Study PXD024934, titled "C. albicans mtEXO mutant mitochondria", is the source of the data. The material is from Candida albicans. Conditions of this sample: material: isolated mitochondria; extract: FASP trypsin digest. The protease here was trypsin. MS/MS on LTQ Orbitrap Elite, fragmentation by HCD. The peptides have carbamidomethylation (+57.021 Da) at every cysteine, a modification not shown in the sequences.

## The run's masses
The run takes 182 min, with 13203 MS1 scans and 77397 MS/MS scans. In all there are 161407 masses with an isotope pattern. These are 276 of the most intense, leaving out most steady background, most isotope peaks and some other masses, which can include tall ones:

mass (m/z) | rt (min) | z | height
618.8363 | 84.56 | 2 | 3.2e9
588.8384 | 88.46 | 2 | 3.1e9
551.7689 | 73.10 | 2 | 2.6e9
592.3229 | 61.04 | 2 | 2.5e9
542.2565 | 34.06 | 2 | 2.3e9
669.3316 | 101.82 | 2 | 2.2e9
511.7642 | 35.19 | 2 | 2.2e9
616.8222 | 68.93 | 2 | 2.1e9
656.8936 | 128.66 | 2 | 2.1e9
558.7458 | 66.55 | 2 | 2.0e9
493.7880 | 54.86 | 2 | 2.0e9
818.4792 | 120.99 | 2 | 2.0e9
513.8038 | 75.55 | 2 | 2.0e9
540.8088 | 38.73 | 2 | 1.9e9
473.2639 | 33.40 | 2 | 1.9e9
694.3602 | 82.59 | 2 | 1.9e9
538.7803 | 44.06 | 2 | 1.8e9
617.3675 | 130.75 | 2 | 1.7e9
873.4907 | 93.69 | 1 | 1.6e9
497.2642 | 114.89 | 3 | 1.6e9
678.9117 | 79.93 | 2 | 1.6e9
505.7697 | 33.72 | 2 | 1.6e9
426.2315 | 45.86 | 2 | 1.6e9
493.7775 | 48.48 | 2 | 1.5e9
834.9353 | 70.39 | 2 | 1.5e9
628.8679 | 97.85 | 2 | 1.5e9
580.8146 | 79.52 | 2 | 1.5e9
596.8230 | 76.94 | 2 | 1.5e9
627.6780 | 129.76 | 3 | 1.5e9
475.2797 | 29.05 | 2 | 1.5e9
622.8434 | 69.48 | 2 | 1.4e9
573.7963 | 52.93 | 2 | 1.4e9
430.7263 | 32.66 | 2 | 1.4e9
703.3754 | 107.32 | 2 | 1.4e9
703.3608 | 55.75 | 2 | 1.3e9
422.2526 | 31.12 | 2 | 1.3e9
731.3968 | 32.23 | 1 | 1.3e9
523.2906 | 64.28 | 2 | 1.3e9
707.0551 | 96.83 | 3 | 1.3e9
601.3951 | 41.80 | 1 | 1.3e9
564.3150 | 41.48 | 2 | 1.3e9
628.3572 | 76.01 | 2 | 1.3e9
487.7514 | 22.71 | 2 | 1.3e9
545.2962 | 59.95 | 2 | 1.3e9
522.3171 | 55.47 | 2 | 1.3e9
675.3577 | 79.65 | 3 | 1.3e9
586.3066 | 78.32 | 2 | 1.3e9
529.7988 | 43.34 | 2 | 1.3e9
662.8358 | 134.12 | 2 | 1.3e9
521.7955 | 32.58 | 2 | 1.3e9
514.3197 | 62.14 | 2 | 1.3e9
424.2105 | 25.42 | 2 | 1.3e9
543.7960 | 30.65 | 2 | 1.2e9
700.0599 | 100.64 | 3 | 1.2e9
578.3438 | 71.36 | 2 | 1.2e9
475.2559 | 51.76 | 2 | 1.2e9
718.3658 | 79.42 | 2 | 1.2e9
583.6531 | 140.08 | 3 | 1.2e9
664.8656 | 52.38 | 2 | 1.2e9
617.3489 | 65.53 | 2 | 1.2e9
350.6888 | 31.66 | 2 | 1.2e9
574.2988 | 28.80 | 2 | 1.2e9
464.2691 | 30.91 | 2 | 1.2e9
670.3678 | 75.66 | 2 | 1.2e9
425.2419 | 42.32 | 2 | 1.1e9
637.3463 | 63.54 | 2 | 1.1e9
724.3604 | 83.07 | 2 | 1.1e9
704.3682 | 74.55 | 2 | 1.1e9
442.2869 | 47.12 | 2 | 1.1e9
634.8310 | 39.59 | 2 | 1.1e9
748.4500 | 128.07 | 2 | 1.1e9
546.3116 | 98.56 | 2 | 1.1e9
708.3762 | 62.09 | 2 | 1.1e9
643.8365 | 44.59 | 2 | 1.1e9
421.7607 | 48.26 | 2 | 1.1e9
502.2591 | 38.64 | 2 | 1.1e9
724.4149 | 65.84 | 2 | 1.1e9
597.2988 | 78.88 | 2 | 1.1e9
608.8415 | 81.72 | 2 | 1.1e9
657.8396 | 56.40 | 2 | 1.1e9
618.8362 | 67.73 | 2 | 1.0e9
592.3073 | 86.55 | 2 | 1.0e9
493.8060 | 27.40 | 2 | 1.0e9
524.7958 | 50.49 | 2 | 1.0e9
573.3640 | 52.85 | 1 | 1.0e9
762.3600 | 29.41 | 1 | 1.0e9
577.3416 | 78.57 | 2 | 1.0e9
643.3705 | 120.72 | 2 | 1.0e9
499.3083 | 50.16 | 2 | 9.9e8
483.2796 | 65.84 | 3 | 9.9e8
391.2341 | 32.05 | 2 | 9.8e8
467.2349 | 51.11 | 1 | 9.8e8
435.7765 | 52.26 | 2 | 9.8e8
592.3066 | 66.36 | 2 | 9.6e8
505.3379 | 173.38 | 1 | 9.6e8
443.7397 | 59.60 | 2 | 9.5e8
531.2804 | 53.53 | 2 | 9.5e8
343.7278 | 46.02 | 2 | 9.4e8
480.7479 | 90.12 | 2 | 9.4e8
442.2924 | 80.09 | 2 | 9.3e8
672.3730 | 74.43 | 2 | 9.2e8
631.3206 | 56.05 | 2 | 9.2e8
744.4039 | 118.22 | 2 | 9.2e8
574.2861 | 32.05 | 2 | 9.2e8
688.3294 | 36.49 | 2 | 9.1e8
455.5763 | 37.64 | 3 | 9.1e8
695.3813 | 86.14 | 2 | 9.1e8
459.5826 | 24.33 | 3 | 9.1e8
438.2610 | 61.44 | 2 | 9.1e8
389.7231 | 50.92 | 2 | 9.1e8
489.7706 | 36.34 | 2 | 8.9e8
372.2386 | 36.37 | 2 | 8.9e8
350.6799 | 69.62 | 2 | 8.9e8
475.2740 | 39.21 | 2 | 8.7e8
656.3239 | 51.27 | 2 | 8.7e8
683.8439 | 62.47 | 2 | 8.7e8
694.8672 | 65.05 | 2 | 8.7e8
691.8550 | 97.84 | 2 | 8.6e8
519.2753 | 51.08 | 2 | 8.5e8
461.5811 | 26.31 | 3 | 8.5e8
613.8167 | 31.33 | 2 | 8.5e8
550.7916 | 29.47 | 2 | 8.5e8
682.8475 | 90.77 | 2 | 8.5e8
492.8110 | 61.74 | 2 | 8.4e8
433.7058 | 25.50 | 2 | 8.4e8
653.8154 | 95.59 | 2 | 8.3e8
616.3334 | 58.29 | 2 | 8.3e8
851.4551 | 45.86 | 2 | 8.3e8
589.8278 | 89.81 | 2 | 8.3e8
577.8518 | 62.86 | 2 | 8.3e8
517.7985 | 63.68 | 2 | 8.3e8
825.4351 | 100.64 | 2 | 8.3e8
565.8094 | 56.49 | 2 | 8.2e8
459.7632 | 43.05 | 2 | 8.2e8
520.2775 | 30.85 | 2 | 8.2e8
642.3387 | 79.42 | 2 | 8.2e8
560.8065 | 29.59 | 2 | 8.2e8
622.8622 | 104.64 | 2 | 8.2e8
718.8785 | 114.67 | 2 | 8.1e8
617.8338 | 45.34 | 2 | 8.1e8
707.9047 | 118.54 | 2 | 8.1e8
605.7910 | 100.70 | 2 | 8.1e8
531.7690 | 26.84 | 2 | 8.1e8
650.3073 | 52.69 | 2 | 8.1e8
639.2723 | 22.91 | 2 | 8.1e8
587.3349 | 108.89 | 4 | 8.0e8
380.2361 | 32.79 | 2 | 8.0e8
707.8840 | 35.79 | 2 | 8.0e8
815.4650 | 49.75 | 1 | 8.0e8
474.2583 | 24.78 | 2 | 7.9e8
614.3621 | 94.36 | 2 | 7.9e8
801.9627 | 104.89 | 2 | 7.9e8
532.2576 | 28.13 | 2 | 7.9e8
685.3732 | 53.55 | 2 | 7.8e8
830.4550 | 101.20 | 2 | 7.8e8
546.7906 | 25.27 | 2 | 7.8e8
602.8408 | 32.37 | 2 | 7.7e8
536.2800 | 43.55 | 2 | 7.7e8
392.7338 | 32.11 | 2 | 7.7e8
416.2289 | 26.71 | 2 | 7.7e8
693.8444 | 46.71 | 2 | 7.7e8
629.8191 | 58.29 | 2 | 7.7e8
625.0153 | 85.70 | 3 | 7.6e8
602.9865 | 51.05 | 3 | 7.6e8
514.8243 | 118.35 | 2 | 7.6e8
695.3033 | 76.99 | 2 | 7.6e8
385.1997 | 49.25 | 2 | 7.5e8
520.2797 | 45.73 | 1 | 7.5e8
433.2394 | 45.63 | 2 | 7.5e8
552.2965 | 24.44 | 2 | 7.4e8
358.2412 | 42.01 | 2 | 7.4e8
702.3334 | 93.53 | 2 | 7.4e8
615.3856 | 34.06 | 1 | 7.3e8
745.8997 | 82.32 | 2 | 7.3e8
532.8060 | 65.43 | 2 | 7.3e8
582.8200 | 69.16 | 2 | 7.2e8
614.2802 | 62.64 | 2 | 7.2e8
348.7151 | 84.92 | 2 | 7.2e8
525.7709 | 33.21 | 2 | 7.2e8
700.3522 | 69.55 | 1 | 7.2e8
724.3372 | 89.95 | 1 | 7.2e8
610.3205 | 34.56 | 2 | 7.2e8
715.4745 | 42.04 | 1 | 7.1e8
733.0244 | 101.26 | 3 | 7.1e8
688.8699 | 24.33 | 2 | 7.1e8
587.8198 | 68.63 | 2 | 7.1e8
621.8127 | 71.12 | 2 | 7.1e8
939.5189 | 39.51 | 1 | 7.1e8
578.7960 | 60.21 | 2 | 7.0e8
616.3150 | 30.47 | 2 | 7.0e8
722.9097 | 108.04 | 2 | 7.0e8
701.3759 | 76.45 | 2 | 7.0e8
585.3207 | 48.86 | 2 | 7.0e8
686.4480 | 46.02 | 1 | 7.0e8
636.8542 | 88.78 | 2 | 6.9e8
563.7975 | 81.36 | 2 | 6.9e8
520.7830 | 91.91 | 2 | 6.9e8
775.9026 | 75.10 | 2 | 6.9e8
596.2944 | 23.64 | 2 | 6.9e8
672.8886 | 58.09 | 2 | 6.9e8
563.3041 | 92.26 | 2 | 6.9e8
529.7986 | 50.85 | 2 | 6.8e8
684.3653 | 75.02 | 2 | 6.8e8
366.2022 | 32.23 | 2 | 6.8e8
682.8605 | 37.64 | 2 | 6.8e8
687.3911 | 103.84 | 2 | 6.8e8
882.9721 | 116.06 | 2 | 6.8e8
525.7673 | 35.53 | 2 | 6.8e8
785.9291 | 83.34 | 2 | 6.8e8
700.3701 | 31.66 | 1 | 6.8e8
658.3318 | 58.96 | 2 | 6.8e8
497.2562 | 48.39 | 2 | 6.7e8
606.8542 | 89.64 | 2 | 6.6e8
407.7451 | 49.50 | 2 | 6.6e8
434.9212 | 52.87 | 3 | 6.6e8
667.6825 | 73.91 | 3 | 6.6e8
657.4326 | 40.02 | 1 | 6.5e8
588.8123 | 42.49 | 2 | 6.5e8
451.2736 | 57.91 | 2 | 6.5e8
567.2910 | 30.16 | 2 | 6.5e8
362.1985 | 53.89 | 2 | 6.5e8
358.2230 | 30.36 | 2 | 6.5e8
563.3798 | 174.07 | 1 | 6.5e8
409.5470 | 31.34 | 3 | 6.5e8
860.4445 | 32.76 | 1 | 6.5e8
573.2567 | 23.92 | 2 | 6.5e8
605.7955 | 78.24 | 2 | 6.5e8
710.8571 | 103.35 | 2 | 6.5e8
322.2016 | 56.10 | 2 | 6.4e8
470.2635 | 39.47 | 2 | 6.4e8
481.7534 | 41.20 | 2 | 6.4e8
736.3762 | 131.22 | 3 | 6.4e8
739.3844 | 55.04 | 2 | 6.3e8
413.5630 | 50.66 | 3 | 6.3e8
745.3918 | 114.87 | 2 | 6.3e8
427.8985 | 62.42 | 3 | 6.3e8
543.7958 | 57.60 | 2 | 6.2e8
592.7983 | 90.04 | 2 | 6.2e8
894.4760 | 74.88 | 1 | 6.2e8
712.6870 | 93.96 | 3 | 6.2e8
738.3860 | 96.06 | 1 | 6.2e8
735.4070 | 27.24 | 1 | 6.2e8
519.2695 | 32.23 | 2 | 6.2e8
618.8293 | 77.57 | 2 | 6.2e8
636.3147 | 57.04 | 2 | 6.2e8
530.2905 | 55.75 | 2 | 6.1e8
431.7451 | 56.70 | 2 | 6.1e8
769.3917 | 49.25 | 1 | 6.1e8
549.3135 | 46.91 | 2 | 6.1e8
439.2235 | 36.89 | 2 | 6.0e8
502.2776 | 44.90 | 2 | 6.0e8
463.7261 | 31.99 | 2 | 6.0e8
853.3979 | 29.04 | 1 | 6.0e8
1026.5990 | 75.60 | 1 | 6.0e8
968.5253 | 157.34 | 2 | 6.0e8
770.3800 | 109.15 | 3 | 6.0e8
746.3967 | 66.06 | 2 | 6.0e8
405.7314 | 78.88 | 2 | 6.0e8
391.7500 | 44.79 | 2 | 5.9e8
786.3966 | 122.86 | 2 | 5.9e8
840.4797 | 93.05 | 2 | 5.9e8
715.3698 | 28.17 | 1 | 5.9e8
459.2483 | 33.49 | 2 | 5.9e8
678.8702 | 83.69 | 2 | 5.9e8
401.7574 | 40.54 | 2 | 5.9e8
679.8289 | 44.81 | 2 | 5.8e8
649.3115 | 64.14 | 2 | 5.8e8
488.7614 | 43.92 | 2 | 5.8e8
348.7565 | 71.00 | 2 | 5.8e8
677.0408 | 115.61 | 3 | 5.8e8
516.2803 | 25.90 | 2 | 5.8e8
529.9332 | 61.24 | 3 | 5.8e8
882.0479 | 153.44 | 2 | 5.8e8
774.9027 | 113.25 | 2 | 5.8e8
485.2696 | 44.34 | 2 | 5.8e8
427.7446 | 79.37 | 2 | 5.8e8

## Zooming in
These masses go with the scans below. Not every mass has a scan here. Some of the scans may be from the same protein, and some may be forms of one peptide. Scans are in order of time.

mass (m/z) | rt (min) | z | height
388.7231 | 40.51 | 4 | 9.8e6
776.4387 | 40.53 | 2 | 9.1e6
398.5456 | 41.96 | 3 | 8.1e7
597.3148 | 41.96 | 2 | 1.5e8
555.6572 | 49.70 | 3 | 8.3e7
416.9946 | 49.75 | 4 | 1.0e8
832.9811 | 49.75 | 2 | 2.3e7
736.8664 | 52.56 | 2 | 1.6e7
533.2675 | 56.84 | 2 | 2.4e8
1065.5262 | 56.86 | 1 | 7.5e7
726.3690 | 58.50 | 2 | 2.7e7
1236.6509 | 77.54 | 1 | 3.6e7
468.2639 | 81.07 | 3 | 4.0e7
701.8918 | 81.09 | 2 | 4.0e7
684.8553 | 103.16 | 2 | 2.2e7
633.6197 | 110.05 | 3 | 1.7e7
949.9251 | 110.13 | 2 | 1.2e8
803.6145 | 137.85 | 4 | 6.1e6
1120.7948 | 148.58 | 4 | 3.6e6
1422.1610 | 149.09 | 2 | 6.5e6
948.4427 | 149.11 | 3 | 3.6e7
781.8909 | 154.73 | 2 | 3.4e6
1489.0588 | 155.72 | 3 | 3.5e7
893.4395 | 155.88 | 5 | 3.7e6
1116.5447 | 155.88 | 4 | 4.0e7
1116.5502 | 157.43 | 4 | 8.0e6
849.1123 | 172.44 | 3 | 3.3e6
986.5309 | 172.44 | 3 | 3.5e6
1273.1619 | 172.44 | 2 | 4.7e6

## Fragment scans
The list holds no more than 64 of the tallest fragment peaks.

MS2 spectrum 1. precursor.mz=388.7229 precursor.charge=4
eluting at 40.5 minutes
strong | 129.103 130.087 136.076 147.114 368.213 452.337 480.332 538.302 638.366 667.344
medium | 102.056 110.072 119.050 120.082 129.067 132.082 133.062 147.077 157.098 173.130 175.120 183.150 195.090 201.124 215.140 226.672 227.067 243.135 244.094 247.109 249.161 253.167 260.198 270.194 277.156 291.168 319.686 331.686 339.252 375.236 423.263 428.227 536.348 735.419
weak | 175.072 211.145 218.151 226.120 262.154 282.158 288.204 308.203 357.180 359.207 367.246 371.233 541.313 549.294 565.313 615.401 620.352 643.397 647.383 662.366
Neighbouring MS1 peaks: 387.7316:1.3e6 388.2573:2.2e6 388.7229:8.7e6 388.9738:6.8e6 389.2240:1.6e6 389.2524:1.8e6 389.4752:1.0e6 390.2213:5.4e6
Putative peptide: IRPIYSSPPIHGSK
Probability: 99%
Protein: Aspartate transaminase (AAT1, A0A1D8PHC9)
Annotation: imm(H) = 110.072, y1-H2O = 129.103, y1-NH3 = 130.087, imm(Y) = 136.076, int SS-CO = 147.077, y1 = 147.114, int SS = 175.072, b3-H2O^2 = 175.120, int PI-CO = 183.150, int HG = 195.090, int PI = 211.145, int IY-CO = 249.161, b2-NH3 = 253.167, y5-H2O^2 = 262.154, b2 = 270.194, int IY = 277.156, y3 = 291.168, y6^2 = 319.686, a3 = 339.252, y7-H2O^2 = 359.207, b3 = 367.246, y7^2 = 368.213, y4 = 428.227, a4 = 452.337, b4 = 480.332, y5 = 541.313, a5 = 615.401, y6-H2O = 620.352, y6 = 638.366, b5 = 643.397, y7 = 735.419

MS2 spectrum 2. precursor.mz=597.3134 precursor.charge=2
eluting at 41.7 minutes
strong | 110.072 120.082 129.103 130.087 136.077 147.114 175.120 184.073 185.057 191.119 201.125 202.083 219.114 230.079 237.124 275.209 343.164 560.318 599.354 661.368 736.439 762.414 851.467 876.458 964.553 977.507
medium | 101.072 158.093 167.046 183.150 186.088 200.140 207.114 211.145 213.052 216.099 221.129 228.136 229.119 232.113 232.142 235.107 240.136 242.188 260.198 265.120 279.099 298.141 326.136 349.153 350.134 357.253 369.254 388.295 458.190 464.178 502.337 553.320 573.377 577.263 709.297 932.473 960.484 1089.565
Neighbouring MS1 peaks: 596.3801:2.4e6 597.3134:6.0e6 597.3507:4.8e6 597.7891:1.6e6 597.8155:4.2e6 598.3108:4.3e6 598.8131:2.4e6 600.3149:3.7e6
Putative peptide: NDLDYANLKK
Probability: 99%
Protein: Aspartate transaminase (AAT1, A0A1D8PHC9)
Annotation: y1-H2O = 129.103, y1-NH3 = 130.087, imm(Y) = 136.077, y1 = 147.114, a2 = 202.083, b2-NH3 = 213.052, b2 = 230.079, y2 = 275.209, b3-NH3 = 326.136, b3 = 343.164, int YAN = 349.153, int DYA = 350.134, y3 = 388.295, b4 = 458.190, int DYAN = 464.178, y4 = 502.337, y5 = 573.377, y6 = 736.439, y7 = 851.467, y8 = 964.553

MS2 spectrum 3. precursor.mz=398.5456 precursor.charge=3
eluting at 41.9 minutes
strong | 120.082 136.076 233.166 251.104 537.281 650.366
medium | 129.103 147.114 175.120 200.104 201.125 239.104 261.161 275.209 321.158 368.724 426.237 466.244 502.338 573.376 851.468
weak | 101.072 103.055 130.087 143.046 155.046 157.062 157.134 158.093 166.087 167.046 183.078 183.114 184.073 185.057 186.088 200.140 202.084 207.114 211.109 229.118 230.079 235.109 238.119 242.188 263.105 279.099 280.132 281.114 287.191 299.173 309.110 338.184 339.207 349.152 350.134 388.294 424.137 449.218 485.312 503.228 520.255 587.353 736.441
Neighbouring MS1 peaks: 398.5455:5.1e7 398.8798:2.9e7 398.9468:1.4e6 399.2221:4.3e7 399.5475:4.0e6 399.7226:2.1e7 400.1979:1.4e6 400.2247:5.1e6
The same neutral mass as scan 2, in a different charge state and at about the same time. The peaks in common include scan 2's b2, y1, y2, y3, y4, y5, y6 and y7.
Putative peptide: NDLDYANLKK
Probability: 99%
Protein: Aspartate transaminase (AAT1, A0A1D8PHC9)
Annotation: y1-H2O = 129.103, y1-NH3 = 130.087, imm(Y) = 136.076, y1 = 147.114, a2 = 202.084, b2 = 230.079, y2 = 275.209, y5^2 = 287.191, y6^2 = 368.724, y3 = 388.294, y7^2 = 426.237, y4-NH3 = 485.312, y4 = 502.338, y5 = 573.376, y6 = 736.441, y7 = 851.468

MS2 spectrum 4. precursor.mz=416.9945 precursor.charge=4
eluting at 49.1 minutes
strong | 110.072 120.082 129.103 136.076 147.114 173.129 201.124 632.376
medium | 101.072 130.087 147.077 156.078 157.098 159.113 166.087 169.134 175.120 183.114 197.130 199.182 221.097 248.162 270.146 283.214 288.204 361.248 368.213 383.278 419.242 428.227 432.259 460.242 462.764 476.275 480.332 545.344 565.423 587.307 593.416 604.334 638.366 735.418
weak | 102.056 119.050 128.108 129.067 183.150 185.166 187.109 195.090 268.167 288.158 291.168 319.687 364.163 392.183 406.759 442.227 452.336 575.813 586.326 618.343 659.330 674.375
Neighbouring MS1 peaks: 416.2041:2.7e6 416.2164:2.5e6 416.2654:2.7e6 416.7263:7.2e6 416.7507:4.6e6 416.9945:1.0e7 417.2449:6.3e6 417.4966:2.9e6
Against scan 1, the neutral mass is about 113.09 Da heavier. The peaks in common include scan 1's y1, y3, y4, y6, y6^2, y7 and y7^2. Moved by the same mass: that scan's b2 to 383.278 (b3 here), b3 to 480.332 (b4 here), b4 to 593.416 (b5 here).
Putative peptide: LIRPIYSSPPIHGSK
Probability: 99%
Protein: Aspartate transaminase (AAT1, A0A1D8PHC9)
Annotation: imm(H) = 110.072, y1-H2O = 129.103, y1-NH3 = 130.087, imm(Y) = 136.076, y1 = 147.114, a2 = 199.182, b5-H2O^2 = 288.204, y3 = 291.168, y6^2 = 319.687, y7^2 = 368.213, b3 = 383.278, y4 = 428.227, a4 = 452.336, b4 = 480.332, a5 = 565.423, b5 = 593.416, y6 = 638.366, y7 = 735.418

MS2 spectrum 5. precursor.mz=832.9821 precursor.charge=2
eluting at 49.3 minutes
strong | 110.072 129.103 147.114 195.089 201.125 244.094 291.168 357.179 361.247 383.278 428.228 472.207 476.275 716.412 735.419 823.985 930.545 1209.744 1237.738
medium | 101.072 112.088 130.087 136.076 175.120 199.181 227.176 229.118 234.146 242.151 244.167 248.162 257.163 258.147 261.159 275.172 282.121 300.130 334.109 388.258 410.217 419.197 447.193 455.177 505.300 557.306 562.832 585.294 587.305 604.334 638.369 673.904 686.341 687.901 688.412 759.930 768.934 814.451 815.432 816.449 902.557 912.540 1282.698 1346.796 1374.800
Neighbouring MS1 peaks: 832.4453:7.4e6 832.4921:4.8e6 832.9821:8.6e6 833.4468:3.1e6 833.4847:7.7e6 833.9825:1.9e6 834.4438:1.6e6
The same neutral mass as scan 4, at another charge and at about the same time. The peaks in common include that scan's b3, y1, y3, y4, y6 and y7.
Putative peptide: LIRPIYSSPPIHGSK
Probability: 99%
Protein: Aspartate transaminase (AAT1, A0A1D8PHC9)
Annotation: imm(H) = 110.072, imm(R-NH3) = 112.088, y1-H2O = 129.103, y1-NH3 = 130.087, imm(Y) = 136.076, y1 = 147.114, int HG = 195.089, a2 = 199.181, b2 = 227.176, y2 = 234.146, int HGS = 282.121, y3 = 291.168, b3 = 383.278, y4-H2O = 410.217, y4 = 428.228, b9-H2O^2 = 505.300, b10^2 = 562.832, y6 = 638.369, b12^2 = 687.901, b13^2 = 716.412, y7 = 735.419, b14^2 = 759.930, precursor-H2O^2 = 823.985, a8 = 902.557, b8-H2O = 912.540, b8 = 930.545, a11 = 1209.744, b11 = 1237.738, y12 = 1282.698, a12 = 1346.796, b12 = 1374.800

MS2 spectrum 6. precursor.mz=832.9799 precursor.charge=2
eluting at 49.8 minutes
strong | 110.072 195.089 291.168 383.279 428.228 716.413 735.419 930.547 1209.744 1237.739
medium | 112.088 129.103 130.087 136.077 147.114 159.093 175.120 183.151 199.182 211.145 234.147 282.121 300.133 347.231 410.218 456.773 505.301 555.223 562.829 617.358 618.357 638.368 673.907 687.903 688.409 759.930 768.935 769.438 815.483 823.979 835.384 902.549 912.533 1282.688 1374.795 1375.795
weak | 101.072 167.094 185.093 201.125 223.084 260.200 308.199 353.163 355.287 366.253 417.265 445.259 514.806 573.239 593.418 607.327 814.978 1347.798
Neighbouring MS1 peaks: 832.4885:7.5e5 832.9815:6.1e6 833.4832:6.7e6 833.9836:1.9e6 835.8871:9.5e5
The same neutral mass as scan 4, at another charge. The peaks in common include scan 4's b3, b5, y1, y3, y4, y6 and y7.
Putative peptide: LIRPIYSSPPIHGSK
Probability: 99%
Protein: Aspartate transaminase (AAT1, A0A1D8PHC9)
Annotation: imm(H) = 110.072, imm(R-NH3) = 112.088, y1-H2O = 129.103, y1-NH3 = 130.087, imm(Y) = 136.077, y1 = 147.114, int HG-CO = 167.094, int PI-CO = 183.151, int SP = 185.093, int HG = 195.089, a2 = 199.182, int PI = 211.145, y2 = 234.147, int HGS = 282.121, y3 = 291.168, int PPI = 308.199, a3 = 355.287, b3-NH3 = 366.253, b3 = 383.279, y4-H2O = 410.218, y4 = 428.228, int PPIH = 445.259, b8-H2O^2 = 456.773, b9-H2O^2 = 505.301, b10^2 = 562.829, b5 = 593.418, y6 = 638.368, b12^2 = 687.903, b12^2+i = 688.409, b13^2 = 716.413, y7 = 735.419, b14^2 = 759.930, precursor-H2O^2 = 823.979, a8 = 902.549, b8-H2O = 912.533, b8 = 930.547, a11 = 1209.744, b11 = 1237.739, y12 = 1282.688, b12 = 1374.795, b12+i = 1375.795

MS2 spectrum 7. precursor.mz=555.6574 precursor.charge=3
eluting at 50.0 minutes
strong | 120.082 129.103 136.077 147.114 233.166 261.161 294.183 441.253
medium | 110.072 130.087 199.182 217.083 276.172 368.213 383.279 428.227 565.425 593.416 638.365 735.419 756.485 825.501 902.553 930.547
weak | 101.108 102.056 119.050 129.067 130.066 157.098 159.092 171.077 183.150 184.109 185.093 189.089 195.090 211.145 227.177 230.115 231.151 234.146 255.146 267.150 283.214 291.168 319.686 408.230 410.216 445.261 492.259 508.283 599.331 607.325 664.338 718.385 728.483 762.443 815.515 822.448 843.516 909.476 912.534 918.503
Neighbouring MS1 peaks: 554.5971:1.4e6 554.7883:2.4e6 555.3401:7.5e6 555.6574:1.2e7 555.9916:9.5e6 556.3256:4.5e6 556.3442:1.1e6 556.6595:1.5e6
The same neutral mass as scan 5, in a different charge state. Shared peaks include scan 5's b3, b8, y1, y2, y3, y4, y6 and y7.
Putative peptide: LIRPIYSSPPIHGSK
Probability: 99%
Protein: Aspartate transaminase (AAT1, A0A1D8PHC9)
Annotation: imm(K) = 101.108, imm(H) = 110.072, y1-H2O = 129.103, y1-NH3 = 130.087, imm(Y) = 136.077, y1 = 147.114, a2 = 199.182, b2 = 227.177, y2 = 234.146, y3 = 291.168, y6^2 = 319.686, y7^2 = 368.213, b3 = 383.279, y4-H2O = 410.216, y4 = 428.227, int PPIH = 445.261, int PIHGS = 492.259, a5 = 565.425, b5 = 593.416, y6 = 638.365, y7-NH3 = 718.385, a6 = 728.483, y7 = 735.419, b6 = 756.485, a7 = 815.515, y8 = 822.448, b7-H2O = 825.501, b7 = 843.516, a8 = 902.553, y9 = 909.476, b8-H2O = 912.534, b8 = 930.547

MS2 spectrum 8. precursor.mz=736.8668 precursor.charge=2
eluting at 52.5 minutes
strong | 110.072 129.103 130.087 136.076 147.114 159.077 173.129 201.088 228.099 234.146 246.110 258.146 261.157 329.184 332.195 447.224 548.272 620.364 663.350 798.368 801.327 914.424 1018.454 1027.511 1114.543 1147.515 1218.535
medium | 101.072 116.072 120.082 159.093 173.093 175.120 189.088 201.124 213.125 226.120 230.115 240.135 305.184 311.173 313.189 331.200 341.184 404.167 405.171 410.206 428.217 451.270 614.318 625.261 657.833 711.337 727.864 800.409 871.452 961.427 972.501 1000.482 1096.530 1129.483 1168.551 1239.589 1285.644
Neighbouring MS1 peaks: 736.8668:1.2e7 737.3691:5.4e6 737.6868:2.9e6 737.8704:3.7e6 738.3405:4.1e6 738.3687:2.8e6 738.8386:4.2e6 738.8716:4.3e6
Putative peptide: TGSISIINSSGEASK plus a sodium ion in place of a proton (+21.982 Da), site not determined
Probability: 90%
Protein: Aspartate transaminase (AAT1, A0A1D8PHC9)
Annotation: y1-H2O = 129.103, y1-NH3 = 130.087, y1 = 147.114, b2 = 159.077, b3-H2O = 228.099, y2 = 234.146, int GSI-H2O = 240.135, b3 = 246.110, int GSI = 258.146, y3 = 305.184, b4-H2O = 341.184, b5-H2O = 428.217, y12^2 = 614.318, y13^2 = 657.833, precursor-H2O^2 = 727.864, y9 = 914.424, y10 = 1027.511, y11-H2O = 1096.530, y11 = 1114.543, b12 = 1168.551, b13 = 1239.589

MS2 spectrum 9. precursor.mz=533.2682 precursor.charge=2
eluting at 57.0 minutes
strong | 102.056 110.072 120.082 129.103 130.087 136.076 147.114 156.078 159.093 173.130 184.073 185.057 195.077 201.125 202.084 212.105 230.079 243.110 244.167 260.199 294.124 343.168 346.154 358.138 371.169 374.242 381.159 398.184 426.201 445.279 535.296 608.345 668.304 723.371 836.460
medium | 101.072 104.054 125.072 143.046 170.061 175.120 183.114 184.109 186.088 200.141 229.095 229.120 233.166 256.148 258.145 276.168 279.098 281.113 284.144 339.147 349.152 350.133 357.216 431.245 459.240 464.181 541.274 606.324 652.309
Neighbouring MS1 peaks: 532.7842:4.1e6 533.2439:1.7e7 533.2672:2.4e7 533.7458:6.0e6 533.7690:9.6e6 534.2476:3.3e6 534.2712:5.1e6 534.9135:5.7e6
Against scan 2, the neutral mass is about 128.09 Da lighter. Shared peaks include that scan's b2 and y1. Shifted by that mass: that scan's y3 to 260.199 (y2 here), y4 to 374.242 (y3 here), y5 to 445.279 (y4 here), y6 to 608.345 (y5 here), y7 to 723.371 (y6 here).
Putative peptide: NDLDYANLK
Probability: 99%
Protein: Aspartate transaminase (AAT1, A0A1D8PHC9)
Annotation: y1-H2O = 129.103, y1-NH3 = 130.087, imm(Y) = 136.076, y1 = 147.114, a2 = 202.084, b2 = 230.079, y2 = 260.199, int YAN = 349.152, y3-NH3 = 357.216, y3 = 374.242, y4 = 445.279, int DYAN = 464.181, y5 = 608.345, y6 = 723.371, y7 = 836.460

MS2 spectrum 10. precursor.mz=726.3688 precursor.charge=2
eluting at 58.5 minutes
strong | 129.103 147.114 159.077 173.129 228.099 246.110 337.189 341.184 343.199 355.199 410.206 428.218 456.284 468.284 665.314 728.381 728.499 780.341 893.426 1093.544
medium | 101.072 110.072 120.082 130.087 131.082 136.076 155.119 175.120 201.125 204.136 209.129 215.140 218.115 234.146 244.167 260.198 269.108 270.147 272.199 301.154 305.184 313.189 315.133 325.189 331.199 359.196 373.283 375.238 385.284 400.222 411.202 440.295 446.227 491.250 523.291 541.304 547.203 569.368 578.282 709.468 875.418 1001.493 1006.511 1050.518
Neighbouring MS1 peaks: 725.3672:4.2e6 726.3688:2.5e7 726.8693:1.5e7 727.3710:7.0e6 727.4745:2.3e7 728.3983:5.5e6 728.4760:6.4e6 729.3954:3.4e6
Relative to scan 8, the neutral mass is about 21.00 Da lighter. Shared peaks include scan 8's b2, b3, y1, y2 and y3. Moved by the same mass: scan 8's y9 to 893.426, y10 to 1006.511, y11 to 1093.544.
Putative peptide: TGSISIIN(deam)SSGEASK
Probability: 99%
Protein: Aspartate transaminase (AAT1, A0A1D8PHC9)
Annotation: y1-H2O = 129.103, y1-NH3 = 130.087, a2 = 131.082, y1 = 147.114, b2 = 159.077, int SI-CO = 173.129, int SI = 201.125, a3 = 218.115, b3-H2O = 228.099, y2 = 234.146, b3 = 246.110, y3 = 305.184, a4 = 331.199, b4-H2O = 341.184, b4 = 359.196, b5-H2O = 428.218, b5 = 446.227, y5 = 491.250, b6-H2O = 541.304, y6 = 578.282, y7 = 665.314, y8 = 780.341, y9-H2O = 875.418, y9 = 893.426, b11-NH3 = 1001.493, y10 = 1006.511, y11 = 1093.544

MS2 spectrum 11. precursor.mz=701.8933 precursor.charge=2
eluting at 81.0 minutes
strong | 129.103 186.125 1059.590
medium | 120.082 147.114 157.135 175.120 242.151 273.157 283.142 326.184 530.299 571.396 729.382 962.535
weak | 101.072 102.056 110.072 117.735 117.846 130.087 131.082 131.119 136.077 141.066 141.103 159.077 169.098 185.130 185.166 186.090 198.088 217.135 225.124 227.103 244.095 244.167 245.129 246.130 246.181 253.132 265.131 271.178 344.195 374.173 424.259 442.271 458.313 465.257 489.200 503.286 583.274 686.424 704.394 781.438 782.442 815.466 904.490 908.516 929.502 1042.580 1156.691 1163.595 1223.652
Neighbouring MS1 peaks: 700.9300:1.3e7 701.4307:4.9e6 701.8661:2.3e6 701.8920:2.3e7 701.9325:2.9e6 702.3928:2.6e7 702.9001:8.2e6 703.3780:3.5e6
Putative peptide: ASGKPFEDIGLIR
Probability: 99%
Protein: Aspartate transaminase (AAT1, A0A1D8PHC9)
Annotation: imm(E) = 102.056, imm(F) = 120.082, a2 = 131.082, b2-H2O = 141.066, b2 = 159.077, y1 = 175.120, b3-H2O = 198.088, y2-NH3 = 271.178, int SGK = 273.157, b4-H2O = 326.184, b4 = 344.195, int PFE = 374.173, y4 = 458.313, int PFED = 489.200, y9^2 = 530.299, y5 = 571.396, y6 = 686.424, y7 = 815.466, y8 = 962.535, y9 = 1059.590

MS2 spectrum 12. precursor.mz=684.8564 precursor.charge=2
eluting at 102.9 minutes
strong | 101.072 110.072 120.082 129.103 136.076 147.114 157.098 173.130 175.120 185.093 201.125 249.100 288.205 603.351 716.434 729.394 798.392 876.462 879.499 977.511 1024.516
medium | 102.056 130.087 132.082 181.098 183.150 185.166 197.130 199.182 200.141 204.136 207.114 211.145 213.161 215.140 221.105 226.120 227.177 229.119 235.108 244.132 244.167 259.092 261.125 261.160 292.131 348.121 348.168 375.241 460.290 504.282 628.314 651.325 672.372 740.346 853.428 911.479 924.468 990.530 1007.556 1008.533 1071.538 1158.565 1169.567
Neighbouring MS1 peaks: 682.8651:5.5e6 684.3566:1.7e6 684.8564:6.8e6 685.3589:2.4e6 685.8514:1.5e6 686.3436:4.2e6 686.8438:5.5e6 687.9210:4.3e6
Putative peptide: IPSFALCQSFAK
Probability: 99%
Protein: Aspartate transaminase (AAT1, A0A1D8PHC9)
Annotation: imm(Q) = 101.072, imm(F) = 120.082, y1-H2O = 129.103, y1-NH3 = 130.087, y1 = 147.114, a2 = 183.150, y2-H2O = 200.141, y2-NH3 = 201.125, b2 = 211.145, y11^2 = 628.314, y6 = 740.346, y7 = 853.428, y8 = 924.468, y9 = 1071.538, y10 = 1158.565

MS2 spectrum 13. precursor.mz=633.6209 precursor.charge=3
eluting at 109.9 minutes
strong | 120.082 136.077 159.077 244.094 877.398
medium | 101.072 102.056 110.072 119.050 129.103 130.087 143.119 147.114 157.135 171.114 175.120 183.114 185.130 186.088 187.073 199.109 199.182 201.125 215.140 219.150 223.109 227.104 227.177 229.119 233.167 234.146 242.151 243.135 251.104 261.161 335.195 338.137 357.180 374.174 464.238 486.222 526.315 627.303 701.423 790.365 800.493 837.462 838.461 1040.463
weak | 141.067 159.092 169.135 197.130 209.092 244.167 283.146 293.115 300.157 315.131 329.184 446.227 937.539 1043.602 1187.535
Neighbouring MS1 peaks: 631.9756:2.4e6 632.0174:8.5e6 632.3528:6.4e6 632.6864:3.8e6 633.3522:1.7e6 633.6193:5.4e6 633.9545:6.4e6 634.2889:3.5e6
Putative peptide: DAGLEPEFYSYYETSK
Probability: 99%
Protein: Aspartate transaminase (AAT1, A0A1D8PHC9)
Annotation: imm(E) = 102.056, imm(F) = 120.082, y1-H2O = 129.103, y1-NH3 = 130.087, imm(Y) = 136.077, int GL-CO = 143.119, y1 = 147.114, a2 = 159.077, int GL = 171.114, b2 = 187.073, int EP-CO = 199.109, int EP-H2O = 209.092, int LE-CO = 215.140, int YS-CO = 223.109, int EP = 227.104, y2 = 234.146, int AGL = 242.151, int LE = 243.135, b3 = 244.094, int YS = 251.104, int YE = 293.115, int GLE = 300.157, a4 = 329.184, y3 = 335.195, b4 = 357.180, int PEF = 374.174, y4-H2O = 446.227, y4 = 464.238, b5 = 486.222, y5 = 627.303, y6 = 790.365, y7 = 877.398, y8 = 1040.463, y9 = 1187.535

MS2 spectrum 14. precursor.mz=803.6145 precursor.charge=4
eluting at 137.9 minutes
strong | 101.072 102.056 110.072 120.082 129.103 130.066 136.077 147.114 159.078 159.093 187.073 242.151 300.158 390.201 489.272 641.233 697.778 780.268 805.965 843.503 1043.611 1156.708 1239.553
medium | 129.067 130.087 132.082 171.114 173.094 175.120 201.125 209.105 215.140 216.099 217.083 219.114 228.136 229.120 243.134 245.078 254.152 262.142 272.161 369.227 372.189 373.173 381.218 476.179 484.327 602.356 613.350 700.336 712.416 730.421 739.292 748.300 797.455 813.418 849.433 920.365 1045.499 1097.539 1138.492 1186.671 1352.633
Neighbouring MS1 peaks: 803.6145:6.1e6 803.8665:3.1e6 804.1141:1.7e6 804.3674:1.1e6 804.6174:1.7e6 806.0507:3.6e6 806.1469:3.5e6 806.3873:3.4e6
Putative peptide: HACCHNPTGMDLTSEQWDEVLQIVQDK
Probability: 99%
Protein: Aspartate transaminase (AAT1, A0A1D8PHC9)
Annotation: imm(Q) = 101.072, imm(E) = 102.056, imm(H) = 110.072, y1-H2O = 129.103, y1-NH3 = 130.087, y1 = 147.114, imm(W) = 159.093, b2 = 209.105, y2 = 262.142, y3-H2O = 372.189, y3-NH3 = 373.173, y3 = 390.201, y4 = 489.272, y5 = 602.356, b11^2 = 641.233, b12^2 = 697.778, y6-H2O = 712.416, y6 = 730.421, b13-H2O^2 = 739.292, b13^2 = 748.300, b6 = 780.268, y7 = 843.503, b16^2 = 920.365

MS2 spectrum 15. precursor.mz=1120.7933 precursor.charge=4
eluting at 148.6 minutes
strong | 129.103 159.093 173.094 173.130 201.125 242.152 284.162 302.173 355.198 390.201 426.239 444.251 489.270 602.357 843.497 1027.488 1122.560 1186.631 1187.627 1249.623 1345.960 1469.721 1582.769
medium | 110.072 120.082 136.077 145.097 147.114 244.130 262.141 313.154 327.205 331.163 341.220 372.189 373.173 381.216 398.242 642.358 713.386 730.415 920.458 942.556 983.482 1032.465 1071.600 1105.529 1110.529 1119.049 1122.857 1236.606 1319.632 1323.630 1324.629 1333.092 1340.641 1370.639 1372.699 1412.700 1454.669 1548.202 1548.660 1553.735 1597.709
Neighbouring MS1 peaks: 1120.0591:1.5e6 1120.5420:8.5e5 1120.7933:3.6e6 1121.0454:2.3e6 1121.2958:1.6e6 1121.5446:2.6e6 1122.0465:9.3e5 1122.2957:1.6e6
Putative peptide: SLTAAPEGSIVLLHACCHNPTGM(ox)DLTSEQWDEVLQIVQDK picked at isotope +1
Probability: 80%
Other candidates: SLTAAPEGSIVLLHACCHN(deam)PTGM(ox)DLTSEQWDEVLQIVQDK 5%; none of these 15%
A deamidated peptide is hard to tell from a heavier isotope of the unmodified one.
Protein: Aspartate transaminase (AAT1, A0A1D8PHC9)
Annotation for the leading candidate: imm(H) = 110.072, y1-H2O = 129.103, int TA-CO = 145.097, y1 = 147.114, imm(W) = 159.093, int TA = 173.094, a2 = 173.130, b2 = 201.125, int LQ = 242.152, y2-H2O = 244.130, y2 = 262.141, b3-H2O = 284.162, b3 = 302.173, int NPT = 313.154, int VLQ = 341.220, b4-H2O = 355.198, y3-H2O = 372.189, y3-NH3 = 373.173, y3 = 390.201, b5-H2O = 426.239, b5 = 444.251, y4 = 489.270, y5 = 602.357, y6-NH3 = 713.386, y6 = 730.415, y7 = 843.497, y8 = 942.556, y9 = 1071.600, y10 = 1186.631, y10+i = 1187.627, y35^3 = 1345.960, y11 = 1372.699

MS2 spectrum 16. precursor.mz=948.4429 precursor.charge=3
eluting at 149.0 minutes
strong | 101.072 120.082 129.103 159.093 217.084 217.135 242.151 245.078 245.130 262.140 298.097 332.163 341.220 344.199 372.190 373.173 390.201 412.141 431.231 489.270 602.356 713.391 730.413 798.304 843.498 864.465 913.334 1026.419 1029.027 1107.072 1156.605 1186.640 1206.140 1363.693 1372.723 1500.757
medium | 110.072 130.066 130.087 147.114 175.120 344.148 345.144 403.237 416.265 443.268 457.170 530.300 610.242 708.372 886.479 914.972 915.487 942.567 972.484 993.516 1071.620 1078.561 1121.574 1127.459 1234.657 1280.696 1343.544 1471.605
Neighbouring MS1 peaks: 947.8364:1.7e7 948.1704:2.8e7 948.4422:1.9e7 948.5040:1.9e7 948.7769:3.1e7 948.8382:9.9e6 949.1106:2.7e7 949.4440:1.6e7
Compared with scan 14, this peptide measures about 368.12 Da lighter. Recurring here: scan 14's y1, y2, y3, y4, y5, y6 and y7. Moved by the same mass, divided by the ion's charge: scan 14's b6 to 412.141 (b3 here), b11^2 to 457.170 (b8^2 here).
Putative peptide: CHNPTGMDLTSEQWDEVLQIVQDK
Probability: 99%
Protein: Aspartate transaminase (AAT1, A0A1D8PHC9)
Annotation: imm(Q) = 101.072, imm(H) = 110.072, y1-H2O = 129.103, y1-NH3 = 130.087, y1 = 147.114, imm(W) = 159.093, int SE = 217.084, int LQ = 242.151, int DE = 245.078, y2 = 262.140, b2 = 298.097, int VLQ = 341.220, int DEV = 344.148, int SEQ = 345.144, y3-H2O = 372.190, y3-NH3 = 373.173, y3 = 390.201, b3 = 412.141, b8^2 = 457.170, y4 = 489.270, y5 = 602.356, b5 = 610.242, y6-NH3 = 713.391, y6 = 730.413, b7 = 798.304, y7 = 843.498, b8 = 913.334, y8 = 942.567, b9 = 1026.419, y9 = 1071.620, b10 = 1127.459, y10 = 1186.640, b12 = 1343.544, y11 = 1372.723, b13 = 1471.605

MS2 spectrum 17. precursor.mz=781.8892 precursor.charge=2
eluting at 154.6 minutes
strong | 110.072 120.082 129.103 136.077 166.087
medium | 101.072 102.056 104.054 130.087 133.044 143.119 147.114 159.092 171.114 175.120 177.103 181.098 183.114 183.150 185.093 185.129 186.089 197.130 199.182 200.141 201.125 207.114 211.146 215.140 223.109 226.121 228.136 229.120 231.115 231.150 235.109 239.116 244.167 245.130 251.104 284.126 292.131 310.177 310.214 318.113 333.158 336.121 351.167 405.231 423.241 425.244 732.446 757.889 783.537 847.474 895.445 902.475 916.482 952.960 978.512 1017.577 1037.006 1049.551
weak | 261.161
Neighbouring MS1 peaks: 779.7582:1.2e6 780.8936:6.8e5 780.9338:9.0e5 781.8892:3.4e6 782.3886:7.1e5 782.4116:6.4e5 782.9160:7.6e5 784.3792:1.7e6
Putative peptide: KFFPLVDMAYQGF
Probability: 95%
Protein: Aspartate transaminase (AAT1, A0A1D8PHC9)
Annotation: imm(Q) = 101.072, imm(M) = 104.054, imm(F) = 120.082, imm(Y) = 136.077, y1 = 166.087, y2 = 223.109, int PLV = 310.214, int DMA = 318.113, y3-H2O = 333.158, y3 = 351.167, b3-H2O = 405.231, b3 = 423.241, int PLVD = 425.244, b6 = 732.446, b7 = 847.474, b8 = 978.512, b9 = 1049.551

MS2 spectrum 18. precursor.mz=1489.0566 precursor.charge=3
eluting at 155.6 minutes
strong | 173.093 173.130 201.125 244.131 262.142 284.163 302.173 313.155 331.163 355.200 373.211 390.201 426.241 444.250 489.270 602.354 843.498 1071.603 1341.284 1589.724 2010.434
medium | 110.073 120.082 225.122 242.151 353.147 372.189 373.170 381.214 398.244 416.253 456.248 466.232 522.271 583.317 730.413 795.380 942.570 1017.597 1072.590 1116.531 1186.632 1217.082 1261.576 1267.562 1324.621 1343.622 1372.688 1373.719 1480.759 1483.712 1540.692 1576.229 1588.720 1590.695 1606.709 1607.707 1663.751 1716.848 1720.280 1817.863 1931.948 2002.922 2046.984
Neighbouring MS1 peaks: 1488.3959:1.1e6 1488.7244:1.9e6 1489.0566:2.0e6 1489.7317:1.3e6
Putative peptide: SLTAAPEGSIVLLHACCHNPTGMDLTSEQWDEVLQIVQDK picked at isotope +2
Probability: 65%
Other candidates: SLTAAPEGSIVLLHACCHN(deam)PTGMDLTSEQWDEVLQIVQDK picked at isotope +1 20%; SLTAAPEGSIVLLHACCHNPTGMDLTSEQ(deam)WDEVLQIVQDK picked at isotope +1 5%
A deamidated peptide is hard to tell from a heavier isotope of the unmodified one.
Protein: Aspartate transaminase (AAT1, A0A1D8PHC9)
Annotation for the leading candidate: imm(H) = 110.073, int TA = 173.093, a2 = 173.130, b2 = 201.125, int LQ = 242.151, y2-H2O = 244.131, y2 = 262.142, b3-H2O = 284.163, b3 = 302.173, int NPT = 313.155, b4-H2O = 355.200, y3-H2O = 372.189, y3-NH3 = 373.170, b4 = 373.211, y3 = 390.201, a5 = 416.253, b5-H2O = 426.241, b5 = 444.250, int IVQD = 456.248, y4 = 489.270, y5 = 602.354, y6 = 730.413, y7 = 843.498, y8 = 942.570, y9 = 1071.603, y10 = 1186.632, y14 = 1716.848, y35^2 = 2010.434

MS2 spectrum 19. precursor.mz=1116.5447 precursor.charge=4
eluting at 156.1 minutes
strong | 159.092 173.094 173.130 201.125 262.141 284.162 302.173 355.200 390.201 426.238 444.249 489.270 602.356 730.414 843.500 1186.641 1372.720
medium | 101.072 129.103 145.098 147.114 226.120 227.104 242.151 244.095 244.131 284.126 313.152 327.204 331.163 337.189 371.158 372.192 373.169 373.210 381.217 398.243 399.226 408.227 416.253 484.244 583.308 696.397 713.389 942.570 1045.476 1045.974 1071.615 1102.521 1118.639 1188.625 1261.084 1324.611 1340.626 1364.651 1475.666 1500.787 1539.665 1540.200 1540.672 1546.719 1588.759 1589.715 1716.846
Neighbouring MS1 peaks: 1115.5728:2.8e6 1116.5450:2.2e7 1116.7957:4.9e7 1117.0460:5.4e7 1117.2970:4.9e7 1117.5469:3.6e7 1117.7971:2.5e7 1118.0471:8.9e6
Relative to scan 14, the neutral mass is about 1251.72 Da heavier. Recurring here: scan 14's y1, y2, y3, y4, y5, y6 and y7.
Putative peptide: SLTAAPEGSIVLLHACCHNPTGMDLTSEQWDEVLQIVQDK
Probability: 90%
Protein: Aspartate transaminase (AAT1, A0A1D8PHC9)
Annotation: imm(Q) = 101.072, y1-H2O = 129.103, int TA-CO = 145.098, y1 = 147.114, imm(W) = 159.092, int TA = 173.094, a2 = 173.130, b2 = 201.125, int PE = 227.104, int LQ = 242.151, int QD = 244.095, y2-H2O = 244.131, y2 = 262.141, int PEG = 284.126, b3-H2O = 284.162, b3 = 302.173, int NPT = 313.152, b4-H2O = 355.200, int PEGS = 371.158, y3-H2O = 372.192, b4 = 373.210, y3 = 390.201, a5 = 416.253, b5-H2O = 426.238, b5 = 444.249, int PEGSI = 484.244, y4 = 489.270, y5 = 602.356, y6-NH3 = 713.389, y6 = 730.414, y7 = 843.500, y8 = 942.570, y9 = 1071.615, y10 = 1186.641, y11 = 1372.720, y12 = 1500.787, y14 = 1716.846

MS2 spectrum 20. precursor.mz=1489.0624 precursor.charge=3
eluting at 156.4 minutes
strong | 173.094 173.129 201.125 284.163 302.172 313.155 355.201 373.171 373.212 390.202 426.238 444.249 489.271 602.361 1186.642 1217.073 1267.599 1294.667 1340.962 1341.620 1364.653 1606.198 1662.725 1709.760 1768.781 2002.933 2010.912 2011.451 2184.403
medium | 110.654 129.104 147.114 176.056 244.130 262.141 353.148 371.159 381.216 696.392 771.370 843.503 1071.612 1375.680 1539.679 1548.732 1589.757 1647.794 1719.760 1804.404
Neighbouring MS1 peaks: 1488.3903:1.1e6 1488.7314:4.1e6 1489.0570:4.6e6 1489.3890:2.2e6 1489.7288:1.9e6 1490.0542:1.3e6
Putative peptide: SLTAAPEGSIVLLHACCHNPTGMDLTSEQWDEVLQIVQDK picked at isotope +2
Probability: 80%
Other candidates: SLTAAPEGSIVLLHACCHN(deam)PTGMDLTSEQWDEVLQIVQDK picked at isotope +1 10%
A deamidated peptide is hard to tell from a heavier isotope of the unmodified one.
Protein: Aspartate transaminase (AAT1, A0A1D8PHC9)
Annotation for the leading candidate: y1-H2O = 129.104, y1 = 147.114, int TA = 173.094, a2 = 173.129, b2 = 201.125, y2-H2O = 244.130, y2 = 262.141, b3-H2O = 284.163, b3 = 302.172, int NPT = 313.155, b4-H2O = 355.201, int PEGS = 371.159, y3-NH3 = 373.171, b4 = 373.212, y3 = 390.202, b5-H2O = 426.238, b5 = 444.249, y4 = 489.271, y5 = 602.361, y7 = 843.503, y9 = 1071.612, y10 = 1186.642

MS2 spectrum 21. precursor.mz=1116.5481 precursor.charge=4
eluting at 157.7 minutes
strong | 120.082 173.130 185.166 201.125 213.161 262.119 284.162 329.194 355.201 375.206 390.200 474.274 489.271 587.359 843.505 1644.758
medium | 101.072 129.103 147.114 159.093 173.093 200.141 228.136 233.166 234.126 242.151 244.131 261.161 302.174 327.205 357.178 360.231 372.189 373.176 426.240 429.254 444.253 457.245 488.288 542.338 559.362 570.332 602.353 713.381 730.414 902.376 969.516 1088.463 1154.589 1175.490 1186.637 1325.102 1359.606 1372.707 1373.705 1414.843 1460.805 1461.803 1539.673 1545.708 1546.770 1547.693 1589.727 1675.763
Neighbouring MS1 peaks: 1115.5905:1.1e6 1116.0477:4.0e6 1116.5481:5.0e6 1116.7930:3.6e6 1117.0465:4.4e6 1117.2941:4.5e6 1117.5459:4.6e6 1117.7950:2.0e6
The same precursor as scan 19, but 2 min later. The peaks in common include scan 19's y1, y3, y4, y5, y6, y7, y10 and y11.
Putative peptide: SLTAAPEGSIVLLHACCHNPTGMDLTSEQWDEVLQIVQDK
Probability: 90%
Protein: Aspartate transaminase (AAT1, A0A1D8PHC9)
Annotation: imm(Q) = 101.072, y1-H2O = 129.103, y1 = 147.114, imm(W) = 159.093, a2 = 173.130, b2 = 201.125, y2-H2O = 244.131, b3-H2O = 284.162, b3 = 302.174, b4-H2O = 355.201, y3-H2O = 372.189, y3-NH3 = 373.176, y3 = 390.200, b5-H2O = 426.240, b5 = 444.253, y4 = 489.271, y5 = 602.353, y6-NH3 = 713.381, y6 = 730.414, y7 = 843.505, y10 = 1186.637, y11 = 1372.707, y11+i = 1373.705, b15 = 1460.805, b15+i = 1461.803

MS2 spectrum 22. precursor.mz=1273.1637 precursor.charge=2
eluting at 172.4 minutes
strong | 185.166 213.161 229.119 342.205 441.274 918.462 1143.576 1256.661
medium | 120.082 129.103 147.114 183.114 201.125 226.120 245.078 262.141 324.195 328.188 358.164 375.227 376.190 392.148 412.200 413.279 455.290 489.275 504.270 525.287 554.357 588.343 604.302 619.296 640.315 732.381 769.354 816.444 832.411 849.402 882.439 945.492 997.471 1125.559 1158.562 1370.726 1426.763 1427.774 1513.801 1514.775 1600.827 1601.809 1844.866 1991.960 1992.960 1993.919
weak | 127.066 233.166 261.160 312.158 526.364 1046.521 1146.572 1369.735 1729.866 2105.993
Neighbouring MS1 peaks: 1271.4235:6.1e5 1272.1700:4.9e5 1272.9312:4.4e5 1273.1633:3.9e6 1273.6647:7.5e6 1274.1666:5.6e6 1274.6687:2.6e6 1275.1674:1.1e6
Putative peptide: IVEVIFDESSGLLPQWLDELDK
Probability: 99%
Protein: Aspartate transaminase (AAT1, A0A1D8PHC9)
Annotation: imm(F) = 120.082, y1-H2O = 129.103, y1 = 147.114, a2 = 185.166, int VE-CO = 201.125, b2 = 213.161, int PQ = 226.120, int VE = 229.119, int IF-CO = 233.166, int DE = 245.078, int IF = 261.160, y2 = 262.141, b3-H2O = 324.195, int VEV = 328.188, b3 = 342.205, int LDE = 358.164, y3 = 375.227, int IFD = 376.190, int FDE = 392.148, int PQW = 412.200, a4 = 413.279, b4 = 441.274, int EVIF = 489.275, y4 = 504.270, int LPQW = 525.287, a5 = 526.364, b5 = 554.357, y5 = 619.296, int PQWLD = 640.315, y6 = 732.381, int PQWLDE = 769.354, b7 = 816.444, y7 = 918.462, b8 = 945.492, y8 = 1046.521, y9-H2O = 1125.559, y9 = 1143.576, b11-H2O = 1158.562, y10 = 1256.661, y11 = 1369.735, y12 = 1426.763, y12+i = 1427.774, y13 = 1513.801, y14 = 1600.827, y15 = 1729.866, y17 = 1991.960, y17+i = 1992.960

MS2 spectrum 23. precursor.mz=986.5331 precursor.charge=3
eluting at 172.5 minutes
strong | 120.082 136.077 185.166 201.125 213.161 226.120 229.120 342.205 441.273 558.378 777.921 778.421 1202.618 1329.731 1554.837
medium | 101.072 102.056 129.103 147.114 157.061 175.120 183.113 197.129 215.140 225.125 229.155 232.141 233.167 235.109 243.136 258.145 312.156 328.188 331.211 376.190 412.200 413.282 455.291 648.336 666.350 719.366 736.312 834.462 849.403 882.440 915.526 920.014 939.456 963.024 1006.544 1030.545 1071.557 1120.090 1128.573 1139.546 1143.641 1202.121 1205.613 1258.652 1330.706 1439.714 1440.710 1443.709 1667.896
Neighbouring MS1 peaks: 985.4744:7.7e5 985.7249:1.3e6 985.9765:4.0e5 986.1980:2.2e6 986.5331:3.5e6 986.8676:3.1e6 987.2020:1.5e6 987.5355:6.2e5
Putative peptide: IVEVIFDESSGLLPQWLDELDKVVGR picked at isotope +1
Probability: 99%
Protein: Aspartate transaminase (AAT1, A0A1D8PHC9)
Annotation: imm(Q) = 101.072, imm(E) = 102.056, imm(F) = 120.082, y1 = 175.120, a2 = 185.166, int VE-CO = 201.125, b2 = 213.161, int EL-CO = 215.140, int EL-H2O = 225.125, int PQ = 226.120, int VE = 229.120, y2 = 232.141, int EL = 243.136, int SGL = 258.145, int VEV = 328.188, y3 = 331.211, b3 = 342.205, int IFD = 376.190, int PQW = 412.200, b4 = 441.273, y5 = 558.378, y13^2 = 777.921, y13^2+i = 778.421, y14^2 = 834.462, y8 = 915.526, y17^2 = 963.024, y18^2 = 1006.544, y9 = 1030.545, y20^2 = 1128.573, y10 = 1143.641, y21^2 = 1202.121, y21^2+i = 1202.618, y22^2 = 1258.652, y11 = 1329.731, y13 = 1554.837

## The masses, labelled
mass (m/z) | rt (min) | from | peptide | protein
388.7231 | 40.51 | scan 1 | IRPIYSSPPIHGSK | AAT1
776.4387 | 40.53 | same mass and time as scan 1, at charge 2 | IRPIYSSPPIHGSK | AAT1
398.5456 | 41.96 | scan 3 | NDLDYANLKK | AAT1
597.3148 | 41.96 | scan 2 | NDLDYANLKK | AAT1
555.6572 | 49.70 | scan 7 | LIRPIYSSPPIHGSK | AAT1
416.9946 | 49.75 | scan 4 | LIRPIYSSPPIHGSK | AAT1
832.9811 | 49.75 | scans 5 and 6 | LIRPIYSSPPIHGSK | AAT1
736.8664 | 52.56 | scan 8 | TGSISIINSSGEASK plus a sodium ion in place of a proton (+21.982 Da), site not determined | AAT1
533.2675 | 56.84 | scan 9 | NDLDYANLK | AAT1
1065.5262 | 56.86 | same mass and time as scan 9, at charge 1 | NDLDYANLK | AAT1
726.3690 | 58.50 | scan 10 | TGSISIIN(deam)SSGEASK | AAT1
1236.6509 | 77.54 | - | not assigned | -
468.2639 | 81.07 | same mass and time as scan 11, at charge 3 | ASGKPFEDIGLIR | AAT1
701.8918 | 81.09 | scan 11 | ASGKPFEDIGLIR | AAT1
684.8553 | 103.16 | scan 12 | IPSFALCQSFAK | AAT1
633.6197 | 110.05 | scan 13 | DAGLEPEFYSYYETSK | AAT1
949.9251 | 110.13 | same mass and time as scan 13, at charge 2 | DAGLEPEFYSYYETSK | AAT1
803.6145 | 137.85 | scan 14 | HACCHNPTGMDLTSEQWDEVLQIVQDK | AAT1
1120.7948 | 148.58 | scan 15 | SLTAAPEGSIVLLHACCHNPTGM(ox)DLTSEQWDEVLQIVQDK picked at isotope +1 (uncertain) | AAT1
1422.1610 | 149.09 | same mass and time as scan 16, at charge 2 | CHNPTGMDLTSEQWDEVLQIVQDK | AAT1
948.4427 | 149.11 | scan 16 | CHNPTGMDLTSEQWDEVLQIVQDK | AAT1
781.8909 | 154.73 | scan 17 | KFFPLVDMAYQGF | AAT1
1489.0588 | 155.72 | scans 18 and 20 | SLTAAPEGSIVLLHACCHNPTGMDLTSEQWDEVLQIVQDK picked at isotope +2 (uncertain) | AAT1
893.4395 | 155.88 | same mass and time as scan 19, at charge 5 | SLTAAPEGSIVLLHACCHNPTGMDLTSEQWDEVLQIVQDK | AAT1
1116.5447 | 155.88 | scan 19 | SLTAAPEGSIVLLHACCHNPTGMDLTSEQWDEVLQIVQDK | AAT1
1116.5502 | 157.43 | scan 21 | SLTAAPEGSIVLLHACCHNPTGMDLTSEQWDEVLQIVQDK | AAT1
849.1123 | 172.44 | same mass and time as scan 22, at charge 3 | IVEVIFDESSGLLPQWLDELDK | AAT1
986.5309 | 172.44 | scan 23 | IVEVIFDESSGLLPQWLDELDKVVGR picked at isotope +1 | AAT1
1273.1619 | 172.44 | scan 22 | IVEVIFDESSGLLPQWLDELDK | AAT1

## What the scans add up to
- Scans 1, 2, 3, 4, 5, 6, 7, 8, 9, 10, 11, 12, 13, 14, 15, 16, 17, 18, 19, 20, 21, 22 and 23: 14 peptides of Aspartate transaminase (AAT1, A0A1D8PHC9). These scans cover residues 173-264, 275-286, 295-309 and 318-358 of its 437 residues.